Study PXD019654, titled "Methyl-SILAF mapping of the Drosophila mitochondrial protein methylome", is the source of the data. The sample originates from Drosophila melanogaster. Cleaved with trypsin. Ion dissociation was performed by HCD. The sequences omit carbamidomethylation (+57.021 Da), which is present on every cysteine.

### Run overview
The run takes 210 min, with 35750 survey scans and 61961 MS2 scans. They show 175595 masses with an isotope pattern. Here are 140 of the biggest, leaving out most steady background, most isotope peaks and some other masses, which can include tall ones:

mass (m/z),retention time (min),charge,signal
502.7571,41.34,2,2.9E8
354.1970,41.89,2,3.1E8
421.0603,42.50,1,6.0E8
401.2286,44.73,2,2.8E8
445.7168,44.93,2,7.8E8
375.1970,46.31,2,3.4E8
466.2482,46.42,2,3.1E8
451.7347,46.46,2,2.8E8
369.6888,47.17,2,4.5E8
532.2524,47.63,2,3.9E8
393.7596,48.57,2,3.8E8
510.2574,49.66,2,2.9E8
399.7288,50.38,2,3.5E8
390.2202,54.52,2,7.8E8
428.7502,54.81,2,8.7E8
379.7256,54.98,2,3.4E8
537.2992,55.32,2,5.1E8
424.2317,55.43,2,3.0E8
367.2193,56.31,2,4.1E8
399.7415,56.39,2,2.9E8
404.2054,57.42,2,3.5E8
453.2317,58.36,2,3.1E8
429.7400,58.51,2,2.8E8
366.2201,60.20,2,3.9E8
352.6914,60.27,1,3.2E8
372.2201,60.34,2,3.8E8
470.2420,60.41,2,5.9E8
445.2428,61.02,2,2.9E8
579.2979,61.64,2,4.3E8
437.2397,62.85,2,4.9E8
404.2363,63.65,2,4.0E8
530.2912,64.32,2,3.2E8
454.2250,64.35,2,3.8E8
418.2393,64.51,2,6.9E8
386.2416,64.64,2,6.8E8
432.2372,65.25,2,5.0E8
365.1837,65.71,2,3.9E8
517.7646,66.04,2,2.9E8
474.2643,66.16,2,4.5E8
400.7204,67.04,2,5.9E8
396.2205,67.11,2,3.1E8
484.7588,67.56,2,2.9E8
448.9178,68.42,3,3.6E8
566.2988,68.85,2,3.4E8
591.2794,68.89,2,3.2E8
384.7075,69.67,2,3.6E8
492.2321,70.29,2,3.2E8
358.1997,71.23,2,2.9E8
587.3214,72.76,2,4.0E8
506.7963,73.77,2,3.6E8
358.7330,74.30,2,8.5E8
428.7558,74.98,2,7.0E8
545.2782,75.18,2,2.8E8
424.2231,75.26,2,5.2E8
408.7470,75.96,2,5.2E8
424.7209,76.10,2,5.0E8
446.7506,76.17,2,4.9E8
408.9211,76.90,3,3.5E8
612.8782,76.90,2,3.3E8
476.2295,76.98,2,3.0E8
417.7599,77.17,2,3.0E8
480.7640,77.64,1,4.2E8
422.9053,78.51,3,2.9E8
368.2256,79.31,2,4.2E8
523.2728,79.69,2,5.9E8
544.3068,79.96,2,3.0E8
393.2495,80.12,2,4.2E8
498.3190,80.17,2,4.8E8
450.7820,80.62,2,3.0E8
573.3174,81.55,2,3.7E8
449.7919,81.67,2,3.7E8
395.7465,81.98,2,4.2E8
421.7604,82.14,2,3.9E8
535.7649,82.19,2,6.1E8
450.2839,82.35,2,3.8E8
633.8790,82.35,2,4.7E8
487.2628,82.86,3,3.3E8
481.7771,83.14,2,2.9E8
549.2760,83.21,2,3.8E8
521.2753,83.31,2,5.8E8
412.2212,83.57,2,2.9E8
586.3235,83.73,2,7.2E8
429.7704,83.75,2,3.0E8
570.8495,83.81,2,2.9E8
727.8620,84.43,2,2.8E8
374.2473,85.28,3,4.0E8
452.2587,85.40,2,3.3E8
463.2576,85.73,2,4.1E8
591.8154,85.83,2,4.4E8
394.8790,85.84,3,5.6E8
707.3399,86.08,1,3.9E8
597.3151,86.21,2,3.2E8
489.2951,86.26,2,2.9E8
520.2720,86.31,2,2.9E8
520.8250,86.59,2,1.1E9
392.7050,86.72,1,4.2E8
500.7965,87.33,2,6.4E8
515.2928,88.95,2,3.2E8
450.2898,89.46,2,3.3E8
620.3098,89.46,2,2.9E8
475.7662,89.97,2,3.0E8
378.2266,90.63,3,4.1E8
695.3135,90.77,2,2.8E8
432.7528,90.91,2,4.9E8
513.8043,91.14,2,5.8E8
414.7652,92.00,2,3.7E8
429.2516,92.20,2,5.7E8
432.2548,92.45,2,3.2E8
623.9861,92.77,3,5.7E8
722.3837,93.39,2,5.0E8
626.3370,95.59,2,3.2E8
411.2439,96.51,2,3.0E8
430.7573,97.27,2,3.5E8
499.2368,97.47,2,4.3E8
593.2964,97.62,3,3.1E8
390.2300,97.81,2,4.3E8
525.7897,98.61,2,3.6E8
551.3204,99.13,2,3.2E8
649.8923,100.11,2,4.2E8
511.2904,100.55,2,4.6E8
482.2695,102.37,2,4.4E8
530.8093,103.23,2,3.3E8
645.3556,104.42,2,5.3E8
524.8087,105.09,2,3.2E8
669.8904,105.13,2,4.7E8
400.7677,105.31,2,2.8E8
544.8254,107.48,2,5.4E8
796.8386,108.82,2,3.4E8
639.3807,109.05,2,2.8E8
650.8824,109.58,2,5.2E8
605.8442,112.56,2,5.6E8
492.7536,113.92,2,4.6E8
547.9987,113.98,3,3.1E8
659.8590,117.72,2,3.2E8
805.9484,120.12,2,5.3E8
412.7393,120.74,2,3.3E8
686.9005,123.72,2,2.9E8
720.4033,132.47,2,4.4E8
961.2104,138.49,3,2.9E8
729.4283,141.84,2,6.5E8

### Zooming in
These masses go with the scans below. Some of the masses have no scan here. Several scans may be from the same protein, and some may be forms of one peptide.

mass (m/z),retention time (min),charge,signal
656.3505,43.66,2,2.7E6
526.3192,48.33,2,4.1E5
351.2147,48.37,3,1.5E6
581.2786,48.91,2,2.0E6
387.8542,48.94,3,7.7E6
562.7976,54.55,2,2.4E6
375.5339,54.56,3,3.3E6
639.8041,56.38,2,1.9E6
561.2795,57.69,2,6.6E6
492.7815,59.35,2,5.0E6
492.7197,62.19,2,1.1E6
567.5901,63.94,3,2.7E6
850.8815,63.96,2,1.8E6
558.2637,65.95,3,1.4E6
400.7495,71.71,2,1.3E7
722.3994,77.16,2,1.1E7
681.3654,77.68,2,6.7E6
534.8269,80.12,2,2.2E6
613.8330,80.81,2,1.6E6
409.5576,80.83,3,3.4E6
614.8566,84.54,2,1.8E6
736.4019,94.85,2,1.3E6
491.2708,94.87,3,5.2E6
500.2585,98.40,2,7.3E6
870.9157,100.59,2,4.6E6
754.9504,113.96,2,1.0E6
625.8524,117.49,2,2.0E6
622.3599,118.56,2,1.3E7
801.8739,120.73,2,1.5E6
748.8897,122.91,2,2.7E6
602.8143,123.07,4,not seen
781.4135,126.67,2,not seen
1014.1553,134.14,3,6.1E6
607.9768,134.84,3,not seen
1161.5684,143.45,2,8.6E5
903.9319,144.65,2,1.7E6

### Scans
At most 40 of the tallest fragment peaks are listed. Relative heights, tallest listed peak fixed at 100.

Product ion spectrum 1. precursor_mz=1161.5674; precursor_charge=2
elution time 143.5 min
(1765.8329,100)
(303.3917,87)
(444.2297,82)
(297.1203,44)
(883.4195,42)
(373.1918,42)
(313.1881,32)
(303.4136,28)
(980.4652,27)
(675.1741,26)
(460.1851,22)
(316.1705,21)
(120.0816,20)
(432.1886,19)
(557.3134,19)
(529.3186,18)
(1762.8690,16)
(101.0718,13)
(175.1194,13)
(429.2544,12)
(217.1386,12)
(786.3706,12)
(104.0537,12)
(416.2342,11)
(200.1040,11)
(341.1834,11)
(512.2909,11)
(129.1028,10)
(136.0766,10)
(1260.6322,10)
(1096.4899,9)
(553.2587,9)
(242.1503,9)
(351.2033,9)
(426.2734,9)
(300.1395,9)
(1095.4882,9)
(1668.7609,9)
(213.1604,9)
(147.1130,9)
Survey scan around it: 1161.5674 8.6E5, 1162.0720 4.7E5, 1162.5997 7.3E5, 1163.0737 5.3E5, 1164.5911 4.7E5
Possible identities:
1) MLQALPPTEFVDALNEAFCR [high, 90%]
Source protein: Ubiquinone biosynthesis monooxygenase COQ6, mitochondrial (Coq6, Q9VMQ5)
Peak annotations: {"Imm-Q": 101.0718, "Imm-M": 104.0537, "Imm-F": 120.0816, "y1": 175.1194, "int. QA": 200.1040, "a2": 217.1386, "int. LQ": 242.1503, "int. LQA": 313.1881, "b3": 373.1918, "a4": 416.2342, "int. LQAL": 426.2734, "b4": 444.2297, "a5": 529.3186, "y4": 553.2587, "b5": 557.3134, "y13²⁺": 786.3706, "y15²⁺": 883.4195, "y8": 980.4652, "y9": 1095.4882, "y9 isotope": 1096.4899, "y14": 1668.7609, "y15": 1765.8329}

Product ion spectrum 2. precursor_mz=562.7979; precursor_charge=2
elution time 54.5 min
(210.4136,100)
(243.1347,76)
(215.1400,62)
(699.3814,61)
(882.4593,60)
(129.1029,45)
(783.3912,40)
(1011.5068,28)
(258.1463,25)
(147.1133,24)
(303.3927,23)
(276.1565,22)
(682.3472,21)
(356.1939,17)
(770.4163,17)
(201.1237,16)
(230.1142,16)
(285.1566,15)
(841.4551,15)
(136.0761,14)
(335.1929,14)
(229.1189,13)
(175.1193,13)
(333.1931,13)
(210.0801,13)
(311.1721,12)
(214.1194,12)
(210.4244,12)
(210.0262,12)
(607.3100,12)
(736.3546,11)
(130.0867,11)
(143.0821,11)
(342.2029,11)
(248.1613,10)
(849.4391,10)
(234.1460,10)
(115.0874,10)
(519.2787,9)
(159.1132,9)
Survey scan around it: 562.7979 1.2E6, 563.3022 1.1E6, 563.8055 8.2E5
Possible identities:
1) IEVTYKDEK [very high, 99%]
Source protein: Heat shock 70 kDa protein cognate 4 (Hsc70-4, P11147)
Peak annotations: {"y1-H2O": 129.1029, "y1-NH3": 130.0867, "Imm-Y": 136.0761, "y1": 147.1133, "int. VT": 201.1237, "a2": 215.1400, "int. EV": 229.1189, "b2": 243.1347, "y2-H2O": 258.1463, "y2": 276.1565, "b3": 342.2029, "y4": 519.2787, "y5": 682.3472, "y6": 783.3912, "b7": 849.4391, "y7": 882.4593, "y8": 1011.5068}

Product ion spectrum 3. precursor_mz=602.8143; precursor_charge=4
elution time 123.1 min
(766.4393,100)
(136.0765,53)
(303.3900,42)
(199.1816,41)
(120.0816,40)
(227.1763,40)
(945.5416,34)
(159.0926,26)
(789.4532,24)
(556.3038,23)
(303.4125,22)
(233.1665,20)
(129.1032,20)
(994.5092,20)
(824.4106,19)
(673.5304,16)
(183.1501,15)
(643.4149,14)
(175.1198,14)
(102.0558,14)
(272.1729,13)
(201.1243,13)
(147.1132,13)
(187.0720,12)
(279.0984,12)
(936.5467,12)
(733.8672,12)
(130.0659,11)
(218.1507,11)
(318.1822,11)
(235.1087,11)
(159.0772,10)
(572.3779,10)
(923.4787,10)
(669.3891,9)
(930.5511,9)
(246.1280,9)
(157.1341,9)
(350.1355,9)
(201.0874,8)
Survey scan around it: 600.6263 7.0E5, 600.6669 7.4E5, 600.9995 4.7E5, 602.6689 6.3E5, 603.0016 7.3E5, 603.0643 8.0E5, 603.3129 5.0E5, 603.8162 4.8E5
Possible identities:
1) WGPRPTEVAYDAEGLPIFHPR [high, 90%]
Source protein: Mf5 protein (Mf, Q9VFC7)
Peak annotations: {"Imm-E": 102.0558, "Imm-F": 120.0816, "Imm-Y": 136.0765, "int. DA-CO": 159.0772, "Imm-W": 159.0926, "y1": 175.1198, "int. DA": 187.0720, "int. AE": 201.0874, "int. AY": 235.1087, "y2": 272.1729, "int. YD": 279.0984, "int. AYD": 350.1355, "y4": 556.3038, "y5": 669.3891, "y6": 766.4393, "b7": 824.4106, "b8": 923.4787, "y8": 936.5467, "b9": 994.5092}

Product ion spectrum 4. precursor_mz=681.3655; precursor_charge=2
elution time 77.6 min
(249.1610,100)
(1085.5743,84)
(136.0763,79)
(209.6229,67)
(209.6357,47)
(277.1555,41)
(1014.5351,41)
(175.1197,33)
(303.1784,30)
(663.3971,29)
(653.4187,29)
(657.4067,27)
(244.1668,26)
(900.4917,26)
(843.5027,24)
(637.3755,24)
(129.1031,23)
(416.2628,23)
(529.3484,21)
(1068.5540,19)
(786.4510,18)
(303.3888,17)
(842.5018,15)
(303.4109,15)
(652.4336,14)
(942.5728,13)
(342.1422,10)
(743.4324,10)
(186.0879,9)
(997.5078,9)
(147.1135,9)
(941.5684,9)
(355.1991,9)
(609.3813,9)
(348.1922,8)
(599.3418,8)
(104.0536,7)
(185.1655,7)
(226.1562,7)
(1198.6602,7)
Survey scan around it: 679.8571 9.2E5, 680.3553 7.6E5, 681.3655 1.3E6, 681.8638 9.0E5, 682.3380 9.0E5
Possible identities:
1) YLANNEQLIQR [very high, 99%]
Source protein: Uncharacterized protein, isoform A (CG5134, E1JGK8)
Peak annotations: {"Imm-Y": 136.0763, "y1": 175.1197, "int. AN": 186.0879, "a2": 249.1610, "b2": 277.1555, "y2": 303.1784, "b3": 348.1922, "y3": 416.2628, "y4": 529.3484, "y5": 657.4067, "y6": 786.4510, "y7": 900.4917, "y8-NH3": 997.5078, "y8": 1014.5351, "y9-NH3": 1068.5540, "y9": 1085.5743, "y10": 1198.6602}

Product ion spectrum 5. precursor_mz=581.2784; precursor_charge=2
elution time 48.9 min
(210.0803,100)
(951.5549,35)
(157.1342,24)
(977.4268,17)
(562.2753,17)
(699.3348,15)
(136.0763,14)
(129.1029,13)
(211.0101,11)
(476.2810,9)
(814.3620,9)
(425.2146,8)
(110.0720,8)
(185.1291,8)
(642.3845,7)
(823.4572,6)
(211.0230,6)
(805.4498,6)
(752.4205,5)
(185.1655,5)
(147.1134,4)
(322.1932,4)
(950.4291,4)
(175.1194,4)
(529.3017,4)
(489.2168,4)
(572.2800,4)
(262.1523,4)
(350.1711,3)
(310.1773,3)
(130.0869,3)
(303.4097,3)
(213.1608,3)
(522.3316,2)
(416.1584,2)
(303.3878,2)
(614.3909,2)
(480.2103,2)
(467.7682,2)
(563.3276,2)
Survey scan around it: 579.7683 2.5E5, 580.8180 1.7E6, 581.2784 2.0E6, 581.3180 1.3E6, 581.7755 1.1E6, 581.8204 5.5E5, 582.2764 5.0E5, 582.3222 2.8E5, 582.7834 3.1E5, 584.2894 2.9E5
Possible identities:
1) AIYDHHYSR [very high, 99%]
Source protein: Mf5 protein (Mf, Q9VFC7)
Peak annotations: {"Imm-H": 110.0720, "Imm-Y": 136.0763, "a2": 157.1342, "y1": 175.1194, "b2": 185.1291, "y2": 262.1523, "y5²⁺": 350.1711, "int. YDH": 416.1584, "y3": 425.2146, "y7-H2O²⁺": 480.2103, "y7²⁺": 489.2168, "y4": 562.2753, "y5": 699.3348, "y6": 814.3620, "y7": 977.4268}

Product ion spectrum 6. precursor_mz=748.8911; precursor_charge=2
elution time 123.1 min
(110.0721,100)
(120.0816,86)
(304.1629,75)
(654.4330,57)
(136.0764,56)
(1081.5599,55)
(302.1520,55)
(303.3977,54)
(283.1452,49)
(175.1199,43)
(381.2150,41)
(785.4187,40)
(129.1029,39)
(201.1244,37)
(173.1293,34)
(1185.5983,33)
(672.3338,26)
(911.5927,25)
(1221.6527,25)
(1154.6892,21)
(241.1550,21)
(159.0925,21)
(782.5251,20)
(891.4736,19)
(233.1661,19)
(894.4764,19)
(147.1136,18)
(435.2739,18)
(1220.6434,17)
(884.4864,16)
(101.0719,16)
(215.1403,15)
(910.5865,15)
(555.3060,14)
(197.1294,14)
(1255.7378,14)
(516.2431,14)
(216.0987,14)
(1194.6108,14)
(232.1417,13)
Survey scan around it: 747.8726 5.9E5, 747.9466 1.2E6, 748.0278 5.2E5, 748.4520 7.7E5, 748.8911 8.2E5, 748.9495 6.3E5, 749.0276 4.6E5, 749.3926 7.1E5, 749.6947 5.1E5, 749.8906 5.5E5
Possible identities:
1) SLTNPVEVEFSFK [high, 90%]
Source protein: AT22563p1 (CG42372-RA, G7H7Y4)
Peak annotations: {"Imm-F": 120.0816, "y1-H2O": 129.1029, "y1": 147.1136, "a2": 173.1293, "b2": 201.1244, "y3": 381.2150, "y9": 1081.5599, "b11-H2O": 1185.5983}

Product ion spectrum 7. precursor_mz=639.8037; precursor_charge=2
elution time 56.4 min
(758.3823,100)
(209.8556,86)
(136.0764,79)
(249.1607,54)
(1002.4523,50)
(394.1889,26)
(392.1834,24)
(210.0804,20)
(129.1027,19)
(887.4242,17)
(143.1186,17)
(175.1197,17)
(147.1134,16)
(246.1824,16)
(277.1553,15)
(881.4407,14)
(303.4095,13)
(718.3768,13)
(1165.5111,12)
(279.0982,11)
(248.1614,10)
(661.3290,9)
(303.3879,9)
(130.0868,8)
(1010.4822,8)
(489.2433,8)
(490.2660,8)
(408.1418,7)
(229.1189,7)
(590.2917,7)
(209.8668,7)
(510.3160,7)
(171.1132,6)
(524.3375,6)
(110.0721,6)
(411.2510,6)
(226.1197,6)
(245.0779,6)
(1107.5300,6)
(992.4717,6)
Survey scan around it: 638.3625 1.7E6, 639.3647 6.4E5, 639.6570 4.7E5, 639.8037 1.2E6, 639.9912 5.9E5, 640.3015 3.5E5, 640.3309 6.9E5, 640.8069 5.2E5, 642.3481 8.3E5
Possible identities:
1) IYDEPATANER [very high, 99%]
Source protein: Mf5 protein (Mf, Q9VFC7)
Peak annotations: {"Imm-Y": 136.0764, "y1": 175.1197, "int. DE": 245.0779, "a2": 249.1607, "b2": 277.1553, "int. YD": 279.0982, "b3": 392.1834, "int. YDE": 408.1418, "y4": 489.2433, "y5": 590.2917, "y6": 661.3290, "y7": 758.3823, "y8": 887.4242, "y9": 1002.4523, "y10": 1165.5111}

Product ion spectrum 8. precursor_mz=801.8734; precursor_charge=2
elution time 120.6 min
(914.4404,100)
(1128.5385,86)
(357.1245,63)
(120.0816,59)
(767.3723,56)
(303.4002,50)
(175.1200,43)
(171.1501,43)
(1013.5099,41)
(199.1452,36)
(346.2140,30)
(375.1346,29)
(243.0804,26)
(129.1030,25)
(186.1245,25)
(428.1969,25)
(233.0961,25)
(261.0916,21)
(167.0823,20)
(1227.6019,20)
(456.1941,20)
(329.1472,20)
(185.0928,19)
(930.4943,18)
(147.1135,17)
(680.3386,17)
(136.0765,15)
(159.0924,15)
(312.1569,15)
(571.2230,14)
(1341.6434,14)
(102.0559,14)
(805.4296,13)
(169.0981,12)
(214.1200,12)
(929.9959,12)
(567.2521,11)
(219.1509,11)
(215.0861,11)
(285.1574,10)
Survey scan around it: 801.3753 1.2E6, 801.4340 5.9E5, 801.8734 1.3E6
Possible identities:
1) EMNVDVFSLNYDR at M+1 [very high, 99%]
Source protein: Ubiquinone biosynthesis monooxygenase COQ6, mitochondrial (Coq6, Q9VMQ5)
Peak annotations: {"a1": 102.0559, "Imm-F": 120.0816, "Imm-Y": 136.0765, "y1": 175.1200, "int. NV-CO": 186.1245, "int. NV": 214.1200, "a2": 233.0961, "b2-H2O": 243.0804, "b2": 261.0916, "int. NVD": 329.1472, "b3-H2O": 357.1245, "b3": 375.1346, "b4-H2O": 456.1941, "y4": 567.2521, "b5-H2O": 571.2230, "y5": 680.3386, "y6": 767.3723, "y7": 914.4404, "y8": 1013.5099, "y9": 1128.5385, "y10": 1227.6019, "y11": 1341.6434}

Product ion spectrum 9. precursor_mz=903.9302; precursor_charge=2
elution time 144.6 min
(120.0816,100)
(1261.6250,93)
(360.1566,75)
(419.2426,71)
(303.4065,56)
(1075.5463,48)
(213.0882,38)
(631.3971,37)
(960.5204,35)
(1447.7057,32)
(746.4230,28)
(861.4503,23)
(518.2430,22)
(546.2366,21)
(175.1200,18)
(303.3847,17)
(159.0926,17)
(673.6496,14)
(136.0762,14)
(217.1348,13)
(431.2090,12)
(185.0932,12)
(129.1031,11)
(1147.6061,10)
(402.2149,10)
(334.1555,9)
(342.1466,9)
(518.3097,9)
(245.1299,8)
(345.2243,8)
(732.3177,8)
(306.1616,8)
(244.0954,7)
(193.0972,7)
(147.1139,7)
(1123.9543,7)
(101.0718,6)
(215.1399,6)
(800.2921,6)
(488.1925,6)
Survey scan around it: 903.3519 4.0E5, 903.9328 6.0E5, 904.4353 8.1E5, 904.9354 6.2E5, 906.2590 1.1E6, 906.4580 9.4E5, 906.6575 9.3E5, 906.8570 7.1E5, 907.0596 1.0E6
Possible identities:
1) DPFWWDVDDLVPFR [very high, 99%]
Source protein: Mf5 protein (Mf, Q9VFC7)
Peak annotations: {"Imm-F": 120.0816, "Imm-W": 159.0926, "y1": 175.1200, "a2": 185.0932, "b2": 213.0882, "int. PF-CO": 217.1348, "int. PF": 245.1299, "int. FW-CO": 306.1616, "int. FW": 334.1555, "b3-H2O": 342.1466, "b3": 360.1566, "y3-NH3": 402.2149, "y3": 419.2426, "int. PFW": 431.2090, "int. WWD": 488.1925, "a4": 518.2430, "y4": 518.3097, "b4": 546.2366, "y5": 631.3971, "b5": 732.3177, "y6": 746.4230, "y7": 861.4503, "y8": 960.5204, "y9": 1075.5463, "y10": 1261.6250, "y11": 1447.7057}

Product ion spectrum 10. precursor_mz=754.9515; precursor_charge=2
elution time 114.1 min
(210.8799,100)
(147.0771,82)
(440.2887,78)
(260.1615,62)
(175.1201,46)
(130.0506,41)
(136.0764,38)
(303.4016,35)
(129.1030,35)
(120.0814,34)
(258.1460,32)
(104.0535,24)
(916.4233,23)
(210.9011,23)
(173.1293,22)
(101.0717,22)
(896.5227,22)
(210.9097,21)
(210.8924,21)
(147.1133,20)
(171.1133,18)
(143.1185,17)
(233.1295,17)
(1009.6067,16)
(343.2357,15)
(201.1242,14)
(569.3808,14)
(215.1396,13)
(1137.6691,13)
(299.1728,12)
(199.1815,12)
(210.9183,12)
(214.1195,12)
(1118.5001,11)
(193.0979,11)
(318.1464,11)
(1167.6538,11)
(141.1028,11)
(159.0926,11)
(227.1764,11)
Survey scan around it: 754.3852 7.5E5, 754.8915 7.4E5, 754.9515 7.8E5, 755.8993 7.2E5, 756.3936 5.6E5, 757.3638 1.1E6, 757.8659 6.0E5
Possible identities:
1) SLGLQLTQNLPPVK at M+1 [very high, 99%]
Source protein: Ubiquinone biosynthesis monooxygenase COQ6, mitochondrial (Coq6, Q9VMQ5)
Peak annotations: {"Imm-Q": 101.0717, "y1-H2O": 129.1030, "y1": 147.1133, "a2": 173.1293, "b2": 201.1242, "b3": 258.1460, "int. GLQ": 299.1728, "y3": 343.2357, "y4": 440.2887, "y8": 896.5227, "y9": 1009.6067, "y10": 1137.6691}

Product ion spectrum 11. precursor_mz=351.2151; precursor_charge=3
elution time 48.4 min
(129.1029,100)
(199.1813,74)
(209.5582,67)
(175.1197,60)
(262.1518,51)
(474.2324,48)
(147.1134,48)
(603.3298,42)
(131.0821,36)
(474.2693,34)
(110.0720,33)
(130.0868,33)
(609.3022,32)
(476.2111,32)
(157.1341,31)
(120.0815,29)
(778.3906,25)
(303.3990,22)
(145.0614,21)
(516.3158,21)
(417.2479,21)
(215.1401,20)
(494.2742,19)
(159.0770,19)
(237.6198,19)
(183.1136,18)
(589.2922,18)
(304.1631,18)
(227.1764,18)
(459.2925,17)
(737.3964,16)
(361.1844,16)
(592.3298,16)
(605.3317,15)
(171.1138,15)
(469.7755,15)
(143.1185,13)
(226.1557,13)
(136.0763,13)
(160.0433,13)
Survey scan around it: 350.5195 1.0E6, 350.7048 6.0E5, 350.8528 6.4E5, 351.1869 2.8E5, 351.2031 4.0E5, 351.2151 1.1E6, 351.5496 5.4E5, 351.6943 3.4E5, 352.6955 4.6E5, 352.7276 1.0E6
Possible identities:
1) LGDKQHLIK [high, 90%]
Source protein: Ubiquinone biosynthesis monooxygenase COQ6, mitochondrial (Coq6, Q9VMQ5)
Peak annotations: {"Imm-H": 110.0720, "y1-H2O": 129.1029, "y1-NH3": 130.0868, "a2": 143.1185, "y1": 147.1134, "b2": 171.1138, "y8²⁺": 469.7755}

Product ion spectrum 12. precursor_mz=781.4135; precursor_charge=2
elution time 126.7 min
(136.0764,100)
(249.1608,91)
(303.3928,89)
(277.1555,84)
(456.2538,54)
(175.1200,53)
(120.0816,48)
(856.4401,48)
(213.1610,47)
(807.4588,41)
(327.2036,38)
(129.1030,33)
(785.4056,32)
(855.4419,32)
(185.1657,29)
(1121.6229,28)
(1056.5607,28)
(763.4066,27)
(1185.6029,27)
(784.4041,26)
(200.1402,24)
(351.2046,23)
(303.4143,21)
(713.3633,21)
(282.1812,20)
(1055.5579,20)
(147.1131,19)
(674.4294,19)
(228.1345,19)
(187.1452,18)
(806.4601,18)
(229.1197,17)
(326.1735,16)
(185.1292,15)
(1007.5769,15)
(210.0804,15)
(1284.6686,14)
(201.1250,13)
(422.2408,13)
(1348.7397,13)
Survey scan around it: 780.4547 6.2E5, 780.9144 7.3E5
Possible identities:
1) YLVESLAAGAYAGFK at M+2 [very high, 99%]
Source protein: Ubiquinone biosynthesis monooxygenase COQ6, mitochondrial (Coq6, Q9VMQ5)
Peak annotations: {"Imm-F": 120.0816, "y1-H2O": 129.1030, "Imm-Y": 136.0764, "y1": 147.1131, "a2": 249.1608, "b2": 277.1555, "y3": 351.2046, "y4": 422.2408, "y7": 713.3633, "y8": 784.4041, "y8 isotope": 785.4056, "y9": 855.4419, "y9 isotope": 856.4401, "y11": 1055.5579, "y11 isotope": 1056.5607}

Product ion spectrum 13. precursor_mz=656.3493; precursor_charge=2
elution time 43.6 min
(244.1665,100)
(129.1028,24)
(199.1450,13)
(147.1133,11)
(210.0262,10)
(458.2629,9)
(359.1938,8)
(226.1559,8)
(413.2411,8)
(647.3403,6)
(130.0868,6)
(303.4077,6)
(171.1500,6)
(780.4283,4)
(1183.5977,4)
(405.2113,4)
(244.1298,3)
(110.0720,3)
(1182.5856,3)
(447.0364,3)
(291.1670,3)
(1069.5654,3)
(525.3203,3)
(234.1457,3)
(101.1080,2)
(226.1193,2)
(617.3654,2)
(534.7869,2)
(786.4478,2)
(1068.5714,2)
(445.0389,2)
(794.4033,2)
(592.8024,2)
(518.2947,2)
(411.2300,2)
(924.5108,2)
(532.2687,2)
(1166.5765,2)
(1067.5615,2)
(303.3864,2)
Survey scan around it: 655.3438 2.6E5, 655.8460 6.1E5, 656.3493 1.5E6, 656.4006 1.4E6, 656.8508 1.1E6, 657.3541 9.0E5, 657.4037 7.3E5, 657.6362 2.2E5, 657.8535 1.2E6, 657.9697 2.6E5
Possible identities:
1) KPQPQ[+0.9840]DVIEEK [very low, 25%]
2) KPQ[+0.9840]PQDVIEEK [very low, 15%]
3) PKGELGEEIDPK [very low, 5%]
4) another sequence or form [low, 55%]
Source protein: Titin (sls, Q9I7U4), if the peptide is right
Peak annotations for the leading candidate: {"a1": 101.1080, "y1-H2O": 129.1028, "y1-NH3": 130.0868, "y1": 147.1133, "b2": 226.1559, "parent-H2O²⁺": 647.3403, "b7": 794.4033, "y10-NH3": 1166.5765, "y10": 1183.5977}

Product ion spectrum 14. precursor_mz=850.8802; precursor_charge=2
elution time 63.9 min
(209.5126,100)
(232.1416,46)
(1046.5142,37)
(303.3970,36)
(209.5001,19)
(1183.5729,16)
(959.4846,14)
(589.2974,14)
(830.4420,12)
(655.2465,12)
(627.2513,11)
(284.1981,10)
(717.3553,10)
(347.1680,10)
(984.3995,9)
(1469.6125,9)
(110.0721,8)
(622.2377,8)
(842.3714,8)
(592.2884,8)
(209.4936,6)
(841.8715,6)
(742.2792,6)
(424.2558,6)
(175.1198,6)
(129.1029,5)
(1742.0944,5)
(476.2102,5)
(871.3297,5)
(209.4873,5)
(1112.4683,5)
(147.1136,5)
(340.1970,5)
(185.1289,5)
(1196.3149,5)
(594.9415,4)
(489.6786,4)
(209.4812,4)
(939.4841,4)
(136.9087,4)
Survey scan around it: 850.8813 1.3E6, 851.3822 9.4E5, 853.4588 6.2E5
Possible identities:
1) DSNSNHSELQLEDGR [very high, 99%]
Source protein: Ubiquinone biosynthesis monooxygenase COQ6, mitochondrial (Coq6, Q9VMQ5)
Peak annotations: {"Imm-H": 110.0721, "y1": 175.1198, "y2": 232.1416, "y3": 347.1680, "y4": 476.2102, "y5": 589.2974, "y10²⁺": 592.2884, "a6": 627.2513, "b6": 655.2465, "y6": 717.3553, "b7": 742.2792, "y7": 830.4420, "parent-H2O²⁺": 841.8715, "parent-NH3²⁺": 842.3714, "b8": 871.3297, "y8": 959.4846, "b9": 984.3995, "y9": 1046.5142, "b10": 1112.4683, "y10": 1183.5729, "b13": 1469.6125}

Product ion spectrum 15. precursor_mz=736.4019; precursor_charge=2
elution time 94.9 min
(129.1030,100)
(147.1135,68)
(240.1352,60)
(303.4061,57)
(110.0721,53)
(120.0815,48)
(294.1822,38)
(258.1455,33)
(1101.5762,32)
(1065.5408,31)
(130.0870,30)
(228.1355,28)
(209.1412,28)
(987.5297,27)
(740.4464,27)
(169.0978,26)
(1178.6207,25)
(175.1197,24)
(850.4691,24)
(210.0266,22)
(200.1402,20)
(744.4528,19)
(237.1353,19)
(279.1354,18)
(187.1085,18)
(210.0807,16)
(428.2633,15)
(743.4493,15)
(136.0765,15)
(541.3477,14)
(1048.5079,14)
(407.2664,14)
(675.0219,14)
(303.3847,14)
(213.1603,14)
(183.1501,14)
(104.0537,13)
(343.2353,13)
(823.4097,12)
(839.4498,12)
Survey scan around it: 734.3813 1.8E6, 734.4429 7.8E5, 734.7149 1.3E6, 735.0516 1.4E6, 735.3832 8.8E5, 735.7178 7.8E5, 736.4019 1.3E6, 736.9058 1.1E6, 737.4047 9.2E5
Possible identities:
1) VSAINHNSIELFK [very high, 99%]
Source protein: Ubiquinone biosynthesis monooxygenase COQ6, mitochondrial (Coq6, Q9VMQ5)
Peak annotations: {"Imm-H": 110.0721, "Imm-F": 120.0815, "y1-H2O": 129.1030, "y1-NH3": 130.0870, "y1": 147.1135, "b2-H2O": 169.0978, "b2": 187.1085, "int. IN-CO": 200.1402, "int. IN": 228.1355, "b3-H2O": 240.1352, "b3": 258.1455, "y2": 294.1822, "y3": 407.2664, "b8": 823.4097, "y7": 850.4691, "y8": 987.5297, "b10-NH3": 1048.5079, "b10": 1065.5408, "y9": 1101.5762, "b11": 1178.6207}

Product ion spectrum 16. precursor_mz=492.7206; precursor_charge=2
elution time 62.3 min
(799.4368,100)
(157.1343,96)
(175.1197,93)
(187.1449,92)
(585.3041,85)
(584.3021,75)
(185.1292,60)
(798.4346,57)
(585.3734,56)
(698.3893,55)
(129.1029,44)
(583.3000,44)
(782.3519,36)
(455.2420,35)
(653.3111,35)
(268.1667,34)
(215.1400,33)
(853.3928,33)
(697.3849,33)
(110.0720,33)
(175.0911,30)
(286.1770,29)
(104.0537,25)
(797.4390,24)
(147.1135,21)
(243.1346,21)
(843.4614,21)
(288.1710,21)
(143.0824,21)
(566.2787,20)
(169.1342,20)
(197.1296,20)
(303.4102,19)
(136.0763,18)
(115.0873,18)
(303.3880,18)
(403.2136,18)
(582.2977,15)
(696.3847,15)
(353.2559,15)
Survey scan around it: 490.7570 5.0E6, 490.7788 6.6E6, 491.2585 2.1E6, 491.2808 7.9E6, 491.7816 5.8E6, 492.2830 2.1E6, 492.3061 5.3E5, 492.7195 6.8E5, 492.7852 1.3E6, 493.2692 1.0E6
Possible identities:
1) MAESYPMR [very high, 99%]
Source protein: Uncharacterized protein, isoform A (CG5134, E1JGK8)
Peak annotations: {"Imm-M": 104.0537, "Imm-Y": 136.0763, "a2": 175.0911, "y1": 175.1197, "y3": 403.2136, "y4": 566.2787, "y5": 653.3111, "y6": 782.3519, "y7": 853.3928}

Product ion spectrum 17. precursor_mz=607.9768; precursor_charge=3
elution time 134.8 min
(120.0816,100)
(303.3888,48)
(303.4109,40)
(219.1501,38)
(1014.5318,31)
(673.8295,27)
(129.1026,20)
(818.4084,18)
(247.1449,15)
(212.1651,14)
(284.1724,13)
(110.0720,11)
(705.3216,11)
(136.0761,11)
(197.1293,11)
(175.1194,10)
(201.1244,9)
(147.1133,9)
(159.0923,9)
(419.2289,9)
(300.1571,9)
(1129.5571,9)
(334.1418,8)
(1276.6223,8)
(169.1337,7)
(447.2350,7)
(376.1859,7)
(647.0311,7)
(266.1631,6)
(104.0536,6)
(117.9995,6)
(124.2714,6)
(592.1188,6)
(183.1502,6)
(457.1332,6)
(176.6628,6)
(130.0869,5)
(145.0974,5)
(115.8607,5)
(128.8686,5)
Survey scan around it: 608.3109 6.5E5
Possible identities:
1) VFADLFDPVIEEYHK [very high, 99%]
Source protein: arginine kinase (CG5144-RA, T1W135)
Peak annotations: {"Imm-H": 110.0720, "Imm-F": 120.0816, "y1-H2O": 129.1026, "y1-NH3": 130.0869, "Imm-Y": 136.0761, "y1": 147.1133, "int. PV-CO": 169.1337, "int. PV": 197.1293, "a2": 219.1501, "b2": 247.1449, "y2-H2O": 266.1631, "y2": 284.1724, "int. ADL": 300.1571, "int. FAD": 334.1418, "int. DLF": 376.1859, "y3": 447.2350, "y5": 705.3216, "y6": 818.4084, "y8": 1014.5318, "y9": 1129.5571, "y10": 1276.6223}

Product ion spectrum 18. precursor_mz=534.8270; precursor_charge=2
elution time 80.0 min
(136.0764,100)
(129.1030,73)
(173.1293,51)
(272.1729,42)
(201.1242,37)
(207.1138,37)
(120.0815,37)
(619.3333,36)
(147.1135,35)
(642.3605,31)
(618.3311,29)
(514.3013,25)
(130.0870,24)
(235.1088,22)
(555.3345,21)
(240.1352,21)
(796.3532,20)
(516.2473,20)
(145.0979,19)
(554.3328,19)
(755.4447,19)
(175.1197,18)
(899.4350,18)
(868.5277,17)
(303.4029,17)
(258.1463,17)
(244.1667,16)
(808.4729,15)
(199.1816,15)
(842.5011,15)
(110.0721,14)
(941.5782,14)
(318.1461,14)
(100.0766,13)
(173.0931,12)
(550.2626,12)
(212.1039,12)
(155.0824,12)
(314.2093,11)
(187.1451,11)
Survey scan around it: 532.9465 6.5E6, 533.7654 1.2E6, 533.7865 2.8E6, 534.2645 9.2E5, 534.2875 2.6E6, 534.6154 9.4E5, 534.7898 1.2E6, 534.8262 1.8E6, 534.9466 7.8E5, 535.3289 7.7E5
Possible identities:
1) TVIIGAPNVGK [very high, 99%]
Source protein: RE57978p (Dmel\CG18528, Q9VC87)
Peak annotations: {"y1-H2O": 129.1030, "y1-NH3": 130.0870, "y1": 147.1135, "a2": 173.1293, "b2": 201.1242, "b3": 314.2093, "y5": 514.3013, "y7": 642.3605, "y8": 755.4447, "y9": 868.5277}

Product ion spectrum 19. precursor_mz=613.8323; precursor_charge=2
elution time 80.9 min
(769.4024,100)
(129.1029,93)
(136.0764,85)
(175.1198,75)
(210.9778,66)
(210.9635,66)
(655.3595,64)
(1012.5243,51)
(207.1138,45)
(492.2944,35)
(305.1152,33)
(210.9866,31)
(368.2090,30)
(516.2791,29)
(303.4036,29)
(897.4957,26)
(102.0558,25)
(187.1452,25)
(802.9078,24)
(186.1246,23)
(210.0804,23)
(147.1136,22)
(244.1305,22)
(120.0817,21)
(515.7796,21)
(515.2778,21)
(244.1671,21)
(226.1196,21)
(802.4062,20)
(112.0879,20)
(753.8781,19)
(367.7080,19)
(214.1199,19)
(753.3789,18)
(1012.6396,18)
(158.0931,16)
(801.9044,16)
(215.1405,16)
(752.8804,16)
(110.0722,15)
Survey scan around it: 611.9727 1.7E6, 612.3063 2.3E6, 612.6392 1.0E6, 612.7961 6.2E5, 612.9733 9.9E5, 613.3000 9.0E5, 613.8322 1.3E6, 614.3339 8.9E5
Possible identities:
1) LTDKNYFLGR [very high, 99%]
Source protein: AT22563p1 (CG42372-RA, G7H7Y4)
Peak annotations: {"Imm-R-NH3": 112.0879, "Imm-F": 120.0817, "Imm-Y": 136.0764, "y1-NH3": 158.0931, "y1": 175.1198, "a2": 187.1452, "b2": 215.1405, "y4": 492.2944, "y5": 655.3595, "y6": 769.4024, "y7": 897.4957, "y8": 1012.5243}

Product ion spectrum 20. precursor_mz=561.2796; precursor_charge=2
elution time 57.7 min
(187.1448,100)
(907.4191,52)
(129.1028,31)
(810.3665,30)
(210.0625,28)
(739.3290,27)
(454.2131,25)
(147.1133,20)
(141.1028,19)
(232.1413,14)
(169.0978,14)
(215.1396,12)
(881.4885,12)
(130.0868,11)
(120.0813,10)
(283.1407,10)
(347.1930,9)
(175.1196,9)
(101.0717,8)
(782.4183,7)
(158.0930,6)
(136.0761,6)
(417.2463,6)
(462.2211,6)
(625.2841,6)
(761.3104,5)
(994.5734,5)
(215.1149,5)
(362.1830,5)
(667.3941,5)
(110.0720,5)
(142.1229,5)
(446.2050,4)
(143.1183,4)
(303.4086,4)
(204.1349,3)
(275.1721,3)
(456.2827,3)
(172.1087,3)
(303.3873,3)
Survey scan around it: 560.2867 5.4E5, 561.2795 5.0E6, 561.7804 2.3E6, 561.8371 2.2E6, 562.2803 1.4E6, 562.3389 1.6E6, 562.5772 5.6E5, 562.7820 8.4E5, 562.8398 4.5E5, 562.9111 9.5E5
Possible identities:
1) TIPANYDAEK [very high, 99%]
Source protein: Mf5 protein (Mf, Q9VFC7)
Peak annotations: {"y1-H2O": 129.1028, "y1-NH3": 130.0868, "Imm-Y": 136.0761, "int. PA-CO": 141.1028, "y1": 147.1133, "int. PA": 169.0978, "a2": 187.1448, "b2": 215.1396, "int. PAN": 283.1407, "y3": 347.1930, "int. PANY": 446.2050, "y8²⁺": 454.2131, "y4": 462.2211, "y5": 625.2841, "y6": 739.3290, "y7": 810.3665, "y8": 907.4191}
Likely co-fragmented peptide: KLVDHIGNVK, 2+, precursor 561.84. Ions: y4 417.2463, b4 456.2827, y6 667.3941, y7 782.4183, y8 881.4885, y9 994.5734

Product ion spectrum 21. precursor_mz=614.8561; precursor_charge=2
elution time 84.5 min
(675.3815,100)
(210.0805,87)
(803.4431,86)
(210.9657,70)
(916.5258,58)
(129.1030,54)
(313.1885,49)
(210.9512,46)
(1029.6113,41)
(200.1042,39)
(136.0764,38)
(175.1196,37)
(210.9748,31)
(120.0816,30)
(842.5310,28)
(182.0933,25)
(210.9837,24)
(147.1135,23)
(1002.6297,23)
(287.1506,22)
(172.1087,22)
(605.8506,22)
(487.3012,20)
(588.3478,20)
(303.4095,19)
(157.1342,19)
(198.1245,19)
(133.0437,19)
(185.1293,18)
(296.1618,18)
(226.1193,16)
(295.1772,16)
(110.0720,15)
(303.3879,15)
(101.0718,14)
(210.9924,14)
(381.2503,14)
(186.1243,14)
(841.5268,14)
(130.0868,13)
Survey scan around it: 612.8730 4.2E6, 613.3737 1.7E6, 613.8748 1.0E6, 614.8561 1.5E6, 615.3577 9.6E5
Possible identities:
1) QALLQSTGALAR [very high, 99%]
Source protein: RE57978p (Dmel\CG18528, Q9VC87)
Peak annotations: {"a1": 101.0718, "int. AL-CO": 157.1342, "a2": 172.1087, "y1": 175.1196, "b2-H2O": 182.0933, "int. AL": 185.1293, "b2": 200.1042, "b3-H2O": 295.1772, "b3-NH3": 296.1618, "b3": 313.1885, "y5": 487.3012, "y6": 588.3478, "parent-H2O²⁺": 605.8506, "y7": 675.3815, "y8": 803.4431, "y9": 916.5258, "y10": 1029.6113}

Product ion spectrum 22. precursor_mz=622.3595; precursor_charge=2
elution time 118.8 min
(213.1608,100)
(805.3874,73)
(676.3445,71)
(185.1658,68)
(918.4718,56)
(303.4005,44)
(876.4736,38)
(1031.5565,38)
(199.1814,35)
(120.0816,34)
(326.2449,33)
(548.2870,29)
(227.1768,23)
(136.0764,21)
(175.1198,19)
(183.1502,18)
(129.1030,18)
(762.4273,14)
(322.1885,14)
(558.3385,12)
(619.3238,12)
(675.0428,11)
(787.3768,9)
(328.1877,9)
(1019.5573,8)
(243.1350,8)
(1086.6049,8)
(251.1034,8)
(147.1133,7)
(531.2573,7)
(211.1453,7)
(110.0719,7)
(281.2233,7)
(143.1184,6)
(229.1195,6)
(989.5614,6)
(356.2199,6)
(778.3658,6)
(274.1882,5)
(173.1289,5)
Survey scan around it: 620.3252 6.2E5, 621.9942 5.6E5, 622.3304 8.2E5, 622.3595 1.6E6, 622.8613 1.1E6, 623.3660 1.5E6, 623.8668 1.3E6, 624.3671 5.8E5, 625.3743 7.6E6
Possible identities:
1) VLLLEGAPEFR [very high, 99%]
Source protein: Ubiquinone biosynthesis monooxygenase COQ6, mitochondrial (Coq6, Q9VMQ5)
Peak annotations: {"Imm-F": 120.0816, "y1": 175.1198, "a2": 185.1658, "int. LL-CO": 199.1814, "b2": 213.1608, "int. LL": 227.1768, "int. LE": 243.1350, "y2": 322.1885, "b3": 326.2449, "int. LLE": 356.2199, "y4-NH3": 531.2573, "y4": 548.2870, "y5": 619.3238, "y6": 676.3445, "y7-H2O": 787.3768, "y7": 805.3874, "y8": 918.4718, "y9": 1031.5565}

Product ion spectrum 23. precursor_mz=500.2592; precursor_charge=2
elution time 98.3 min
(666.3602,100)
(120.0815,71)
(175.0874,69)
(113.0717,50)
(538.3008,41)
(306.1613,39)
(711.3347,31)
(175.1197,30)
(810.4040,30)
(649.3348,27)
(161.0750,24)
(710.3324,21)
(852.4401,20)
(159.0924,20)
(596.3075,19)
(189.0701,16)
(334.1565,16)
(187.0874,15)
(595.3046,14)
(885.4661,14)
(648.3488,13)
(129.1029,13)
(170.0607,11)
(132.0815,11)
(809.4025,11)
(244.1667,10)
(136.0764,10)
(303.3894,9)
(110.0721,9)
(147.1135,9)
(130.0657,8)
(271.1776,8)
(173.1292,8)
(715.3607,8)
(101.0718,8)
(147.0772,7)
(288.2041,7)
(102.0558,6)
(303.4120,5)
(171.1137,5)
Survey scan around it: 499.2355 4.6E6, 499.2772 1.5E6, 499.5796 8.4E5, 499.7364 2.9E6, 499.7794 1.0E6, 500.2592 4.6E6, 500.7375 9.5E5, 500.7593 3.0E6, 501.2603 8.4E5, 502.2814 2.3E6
Possible identities:
1) FWQSYIR [very high, 99%]
Source protein: Mf5 protein (Mf, Q9VFC7)
Peak annotations: {"Imm-Q": 101.0718, "Imm-F": 120.0815, "Imm-Y": 136.0764, "Imm-W": 159.0924, "y1": 175.1197, "y2-NH3": 271.1776, "y2": 288.2041, "a2": 306.1613, "b2": 334.1565, "y4": 538.3008, "y5-H2O": 648.3488, "y5-NH3": 649.3348, "y5": 666.3602, "y6": 852.4401}

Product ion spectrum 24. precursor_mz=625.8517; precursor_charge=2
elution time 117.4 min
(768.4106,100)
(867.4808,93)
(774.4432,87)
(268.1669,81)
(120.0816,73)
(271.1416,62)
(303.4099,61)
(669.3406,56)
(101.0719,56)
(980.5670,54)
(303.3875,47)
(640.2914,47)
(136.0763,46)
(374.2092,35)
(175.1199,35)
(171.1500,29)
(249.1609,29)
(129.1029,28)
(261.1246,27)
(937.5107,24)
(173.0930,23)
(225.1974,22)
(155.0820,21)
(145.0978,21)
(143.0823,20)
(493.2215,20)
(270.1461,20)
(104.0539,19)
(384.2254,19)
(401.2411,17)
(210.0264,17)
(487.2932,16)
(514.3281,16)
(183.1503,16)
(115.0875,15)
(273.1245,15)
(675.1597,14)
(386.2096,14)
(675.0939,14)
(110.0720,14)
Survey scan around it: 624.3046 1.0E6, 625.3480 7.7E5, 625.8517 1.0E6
Possible identities:
1) AAQLVVSLMYR [very high, 99%]
Source protein: Uncharacterized protein, isoform A (CG5134, E1JGK8)
Peak annotations: {"Imm-Q": 101.0719, "Imm-M": 104.0539, "a2": 115.0875, "Imm-Y": 136.0763, "b2": 143.0823, "y1": 175.1199, "b3": 271.1416, "b4": 384.2254, "y5": 669.3406, "y6": 768.4106, "y7": 867.4808, "y8": 980.5670}

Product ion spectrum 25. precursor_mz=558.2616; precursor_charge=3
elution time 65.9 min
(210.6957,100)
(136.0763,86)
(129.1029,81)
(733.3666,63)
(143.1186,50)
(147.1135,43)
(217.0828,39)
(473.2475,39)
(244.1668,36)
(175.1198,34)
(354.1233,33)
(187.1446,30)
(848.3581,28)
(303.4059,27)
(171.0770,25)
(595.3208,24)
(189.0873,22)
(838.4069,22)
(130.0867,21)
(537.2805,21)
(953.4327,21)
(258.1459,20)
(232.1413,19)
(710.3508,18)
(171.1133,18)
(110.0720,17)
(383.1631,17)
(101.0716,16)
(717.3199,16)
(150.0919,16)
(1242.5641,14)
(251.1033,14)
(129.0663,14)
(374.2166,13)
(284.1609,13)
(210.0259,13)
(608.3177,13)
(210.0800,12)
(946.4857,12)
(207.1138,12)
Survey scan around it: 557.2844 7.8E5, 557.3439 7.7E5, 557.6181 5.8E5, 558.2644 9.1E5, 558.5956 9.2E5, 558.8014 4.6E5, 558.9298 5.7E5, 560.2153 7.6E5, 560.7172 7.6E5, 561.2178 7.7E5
Possible identities:
1) TDTLTDEEHQQLDK [low, 60%]
2) another sequence or form [low, 40%]
Source protein: RE57978p (Dmel\CG18528, Q9VC87), if the peptide is right
Peak annotations: {"Imm-Q": 101.0716, "Imm-H": 110.0720, "y1-H2O": 129.1029, "y1-NH3": 130.0867, "y1": 147.1135, "a2": 189.0873, "b2": 217.0828, "y10": 1242.5641}

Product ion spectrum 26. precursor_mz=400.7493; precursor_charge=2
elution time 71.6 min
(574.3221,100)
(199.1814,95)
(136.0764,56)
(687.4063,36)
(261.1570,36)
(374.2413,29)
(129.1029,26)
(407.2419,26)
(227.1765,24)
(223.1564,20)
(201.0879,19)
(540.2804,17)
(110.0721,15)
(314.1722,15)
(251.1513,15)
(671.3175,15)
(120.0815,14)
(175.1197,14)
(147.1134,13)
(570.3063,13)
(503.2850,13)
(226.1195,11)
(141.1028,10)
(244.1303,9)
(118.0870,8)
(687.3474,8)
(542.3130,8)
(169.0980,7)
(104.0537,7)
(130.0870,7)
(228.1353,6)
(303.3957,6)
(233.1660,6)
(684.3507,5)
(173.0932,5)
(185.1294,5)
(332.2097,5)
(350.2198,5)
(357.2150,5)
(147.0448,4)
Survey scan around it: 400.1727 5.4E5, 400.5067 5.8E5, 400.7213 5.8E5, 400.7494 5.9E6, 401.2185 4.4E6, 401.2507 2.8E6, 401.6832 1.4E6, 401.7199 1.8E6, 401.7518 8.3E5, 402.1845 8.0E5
Possible identities:
1) LLAELNK [very high, 99%]
Source protein: Mf5 protein (Mf, Q9VFC7)
Peak annotations: {"y1-H2O": 129.1029, "y1-NH3": 130.0870, "y1": 147.1134, "int. AE-CO": 173.0932, "int. LA": 185.1294, "a2": 199.1814, "int. AE": 201.0879, "b2": 227.1765, "int. LN": 228.1353, "y2-NH3": 244.1303, "y2": 261.1570, "int. LAE": 314.1722, "y3-NH3": 357.2150, "y3": 374.2413, "y4": 503.2850, "y5": 574.3221, "y6": 687.4063}

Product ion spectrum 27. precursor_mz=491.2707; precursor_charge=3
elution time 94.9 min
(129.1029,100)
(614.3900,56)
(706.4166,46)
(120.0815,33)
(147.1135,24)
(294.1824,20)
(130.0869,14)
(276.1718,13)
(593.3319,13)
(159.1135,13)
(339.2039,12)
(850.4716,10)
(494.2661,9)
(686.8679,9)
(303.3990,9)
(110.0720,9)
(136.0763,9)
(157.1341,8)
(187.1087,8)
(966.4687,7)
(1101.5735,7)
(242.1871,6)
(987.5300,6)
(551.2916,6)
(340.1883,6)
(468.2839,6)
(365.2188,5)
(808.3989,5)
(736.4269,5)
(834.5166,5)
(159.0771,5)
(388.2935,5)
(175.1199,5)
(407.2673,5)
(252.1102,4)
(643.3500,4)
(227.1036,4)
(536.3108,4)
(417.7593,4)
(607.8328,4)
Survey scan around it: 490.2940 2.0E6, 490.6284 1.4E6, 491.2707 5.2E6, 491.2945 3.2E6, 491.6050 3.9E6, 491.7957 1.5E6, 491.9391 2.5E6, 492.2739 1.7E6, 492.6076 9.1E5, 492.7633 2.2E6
The same neutral mass as scan 15, at another charge and at about the same time. The peaks in common include scan 15's b2, y1, y2, y3, y7, y8 and y9.
Possible identities:
1) VSAINHNSIELFK [very high, 99%]
Source protein: Ubiquinone biosynthesis monooxygenase COQ6, mitochondrial (Coq6, Q9VMQ5)
Peak annotations: {"Imm-H": 110.0720, "Imm-F": 120.0815, "y1-H2O": 129.1029, "y1-NH3": 130.0869, "y1": 147.1135, "a2": 159.1135, "b2": 187.1087, "y2": 294.1824, "y3": 407.2673, "y8²⁺": 494.2661, "y4": 536.3108, "y9²⁺": 551.2916, "y10²⁺": 607.8328, "y11²⁺": 643.3500, "y12²⁺": 686.8679, "y6": 736.4269, "y7": 850.4716, "y8": 987.5300, "y9": 1101.5735}
Likely co-fragmented peptide: FKLVEAFK, 2+, precursor 491.29. Ions: b2 276.1718, y3 365.2188, y5 593.3319, y6 706.4166, y7 834.5166

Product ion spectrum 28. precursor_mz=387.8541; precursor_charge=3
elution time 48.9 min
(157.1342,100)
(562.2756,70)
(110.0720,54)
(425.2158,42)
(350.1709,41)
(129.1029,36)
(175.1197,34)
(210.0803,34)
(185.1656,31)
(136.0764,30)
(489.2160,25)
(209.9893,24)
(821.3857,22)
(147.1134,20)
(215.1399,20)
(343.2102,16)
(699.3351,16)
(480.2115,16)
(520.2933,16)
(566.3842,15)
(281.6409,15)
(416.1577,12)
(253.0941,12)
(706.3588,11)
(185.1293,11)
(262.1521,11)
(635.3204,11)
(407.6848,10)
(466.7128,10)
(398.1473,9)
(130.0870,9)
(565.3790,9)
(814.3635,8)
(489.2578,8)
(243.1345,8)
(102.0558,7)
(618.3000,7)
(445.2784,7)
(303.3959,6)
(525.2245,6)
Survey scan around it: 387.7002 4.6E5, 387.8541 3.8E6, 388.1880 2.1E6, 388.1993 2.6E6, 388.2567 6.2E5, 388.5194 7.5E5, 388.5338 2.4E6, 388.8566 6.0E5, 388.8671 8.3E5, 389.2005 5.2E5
The same neutral mass as scan 5, at another charge and at about the same time. Shared peaks include that scan's y1, y2, y3, y4, y5, y5²⁺, y6 and y7²⁺.
Possible identities:
1) AIYDHHYSR [very high, 99%]
Source protein: Mf5 protein (Mf, Q9VFC7)
Peak annotations: {"Imm-H": 110.0720, "Imm-Y": 136.0764, "a2": 157.1342, "y1": 175.1197, "b2": 185.1293, "int. DH": 253.0941, "y2": 262.1521, "y4²⁺": 281.6409, "y5²⁺": 350.1709, "y6²⁺": 407.6848, "int. YDH": 416.1577, "y3": 425.2158, "y7-H2O²⁺": 480.2115, "y7²⁺": 489.2160, "int. HHYS": 525.2245, "y4": 562.2756, "y5": 699.3351, "y6": 814.3635}
Likely co-fragmented peptide: VLEDADMNKK, 3+, precursor 388.20. Ions: y1 147.1134, y4 520.2933, y5 635.3204, y6 706.3588, y7 821.3857

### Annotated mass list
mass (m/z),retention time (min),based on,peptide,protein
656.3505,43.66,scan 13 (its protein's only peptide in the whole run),KPQPQ[+0.9840]DVIEEK (only a guess),"sls, if the peptide is right (rests on one peptide)"
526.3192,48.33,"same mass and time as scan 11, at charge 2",LGDKQHLIK,Coq6
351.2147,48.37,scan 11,LGDKQHLIK,Coq6
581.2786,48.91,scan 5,AIYDHHYSR,Mf5 protein (Q9VFC7)
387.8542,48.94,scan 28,AIYDHHYSR,Mf5 protein (Q9VFC7)
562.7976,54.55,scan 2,IEVTYKDEK,Hsc70-4
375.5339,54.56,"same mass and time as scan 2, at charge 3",IEVTYKDEK,Hsc70-4
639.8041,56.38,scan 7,IYDEPATANER,Mf5 protein (Q9VFC7)
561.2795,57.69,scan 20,TIPANYDAEK,Mf5 protein (Q9VFC7)
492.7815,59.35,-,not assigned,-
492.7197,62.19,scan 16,MAESYPMR,"Uncharacterized protein, isoform A (E1JGK8)"
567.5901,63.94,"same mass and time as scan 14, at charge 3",DSNSNHSELQLEDGR,Coq6
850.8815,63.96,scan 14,DSNSNHSELQLEDGR,Coq6
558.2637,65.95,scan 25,TDTLTDEEHQQLDK (uncertain),"RE57978p (Q9VC87), if the peptide is right"
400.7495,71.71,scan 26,LLAELNK,Mf5 protein (Q9VFC7)
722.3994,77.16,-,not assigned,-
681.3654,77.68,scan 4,YLANNEQLIQR,"Uncharacterized protein, isoform A (E1JGK8)"
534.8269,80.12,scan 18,TVIIGAPNVGK,RE57978p (Q9VC87)
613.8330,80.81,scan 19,LTDKNYFLGR,AT22563p1 (G7H7Y4)
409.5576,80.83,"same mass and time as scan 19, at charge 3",LTDKNYFLGR,AT22563p1 (G7H7Y4)
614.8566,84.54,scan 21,QALLQSTGALAR,RE57978p (Q9VC87)
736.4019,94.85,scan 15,VSAINHNSIELFK,Coq6
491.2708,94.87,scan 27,VSAINHNSIELFK,Coq6
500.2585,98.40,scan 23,FWQSYIR,Mf5 protein (Q9VFC7)
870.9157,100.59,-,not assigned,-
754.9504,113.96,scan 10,SLGLQLTQNLPPVK at M+1,Coq6
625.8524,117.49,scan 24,AAQLVVSLMYR,"Uncharacterized protein, isoform A (E1JGK8)"
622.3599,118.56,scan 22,VLLLEGAPEFR,Coq6
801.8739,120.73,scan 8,EMNVDVFSLNYDR at M+1,Coq6
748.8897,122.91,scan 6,SLTNPVEVEFSFK,AT22563p1 (G7H7Y4)
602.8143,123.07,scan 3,WGPRPTEVAYDAEGLPIFHPR,Mf5 protein (Q9VFC7)
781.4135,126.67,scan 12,YLVESLAAGAYAGFK at M+2,Coq6
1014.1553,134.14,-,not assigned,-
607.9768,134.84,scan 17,VFADLFDPVIEEYHK,arginine kinase (T1W135)
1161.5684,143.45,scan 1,MLQALPPTEFVDALNEAFCR,Coq6
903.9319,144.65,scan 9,DPFWWDVDDLVPFR,Mf5 protein (Q9VFC7)

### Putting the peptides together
- Scans 1, 8, 10, 11, 12, 14, 15, 22 and 27: 8 peptides of Ubiquinone biosynthesis monooxygenase COQ6, mitochondrial (Coq6, Q9VMQ5). These scans cover residues 78-88, 100-112, 192-206, 226-238, 290-309, 396-419 and 454-467 of its 477 residues.
- Scans 3, 5, 7, 9, 20, 23, 26 and 28: 7 peptides of Mf5 protein (Mf, Q9VFC7). These scans cover residues 21-27, 59-69, 91-109, 154-160, 269-289 and 310-323 of its 365 residues.
- Scans 4, 16 and 24: 3 peptides of Uncharacterized protein, isoform A (CG5134, E1JGK8). These scans cover residues 9-27 and 29-39 of its 85 residues.
- Scans 6 and 19: 2 peptides of AT22563p1 (CG42372-RA, G7H7Y4). These scans cover residues 27-36 and 46-58 of its 70 residues.
- Scans 18 and 21: 2 peptides of RE57978p (Dmel\CG18528, Q9VC87). These scans cover residues 165-176 and 242-252 of its 493 residues. Scan 25 may belong here too.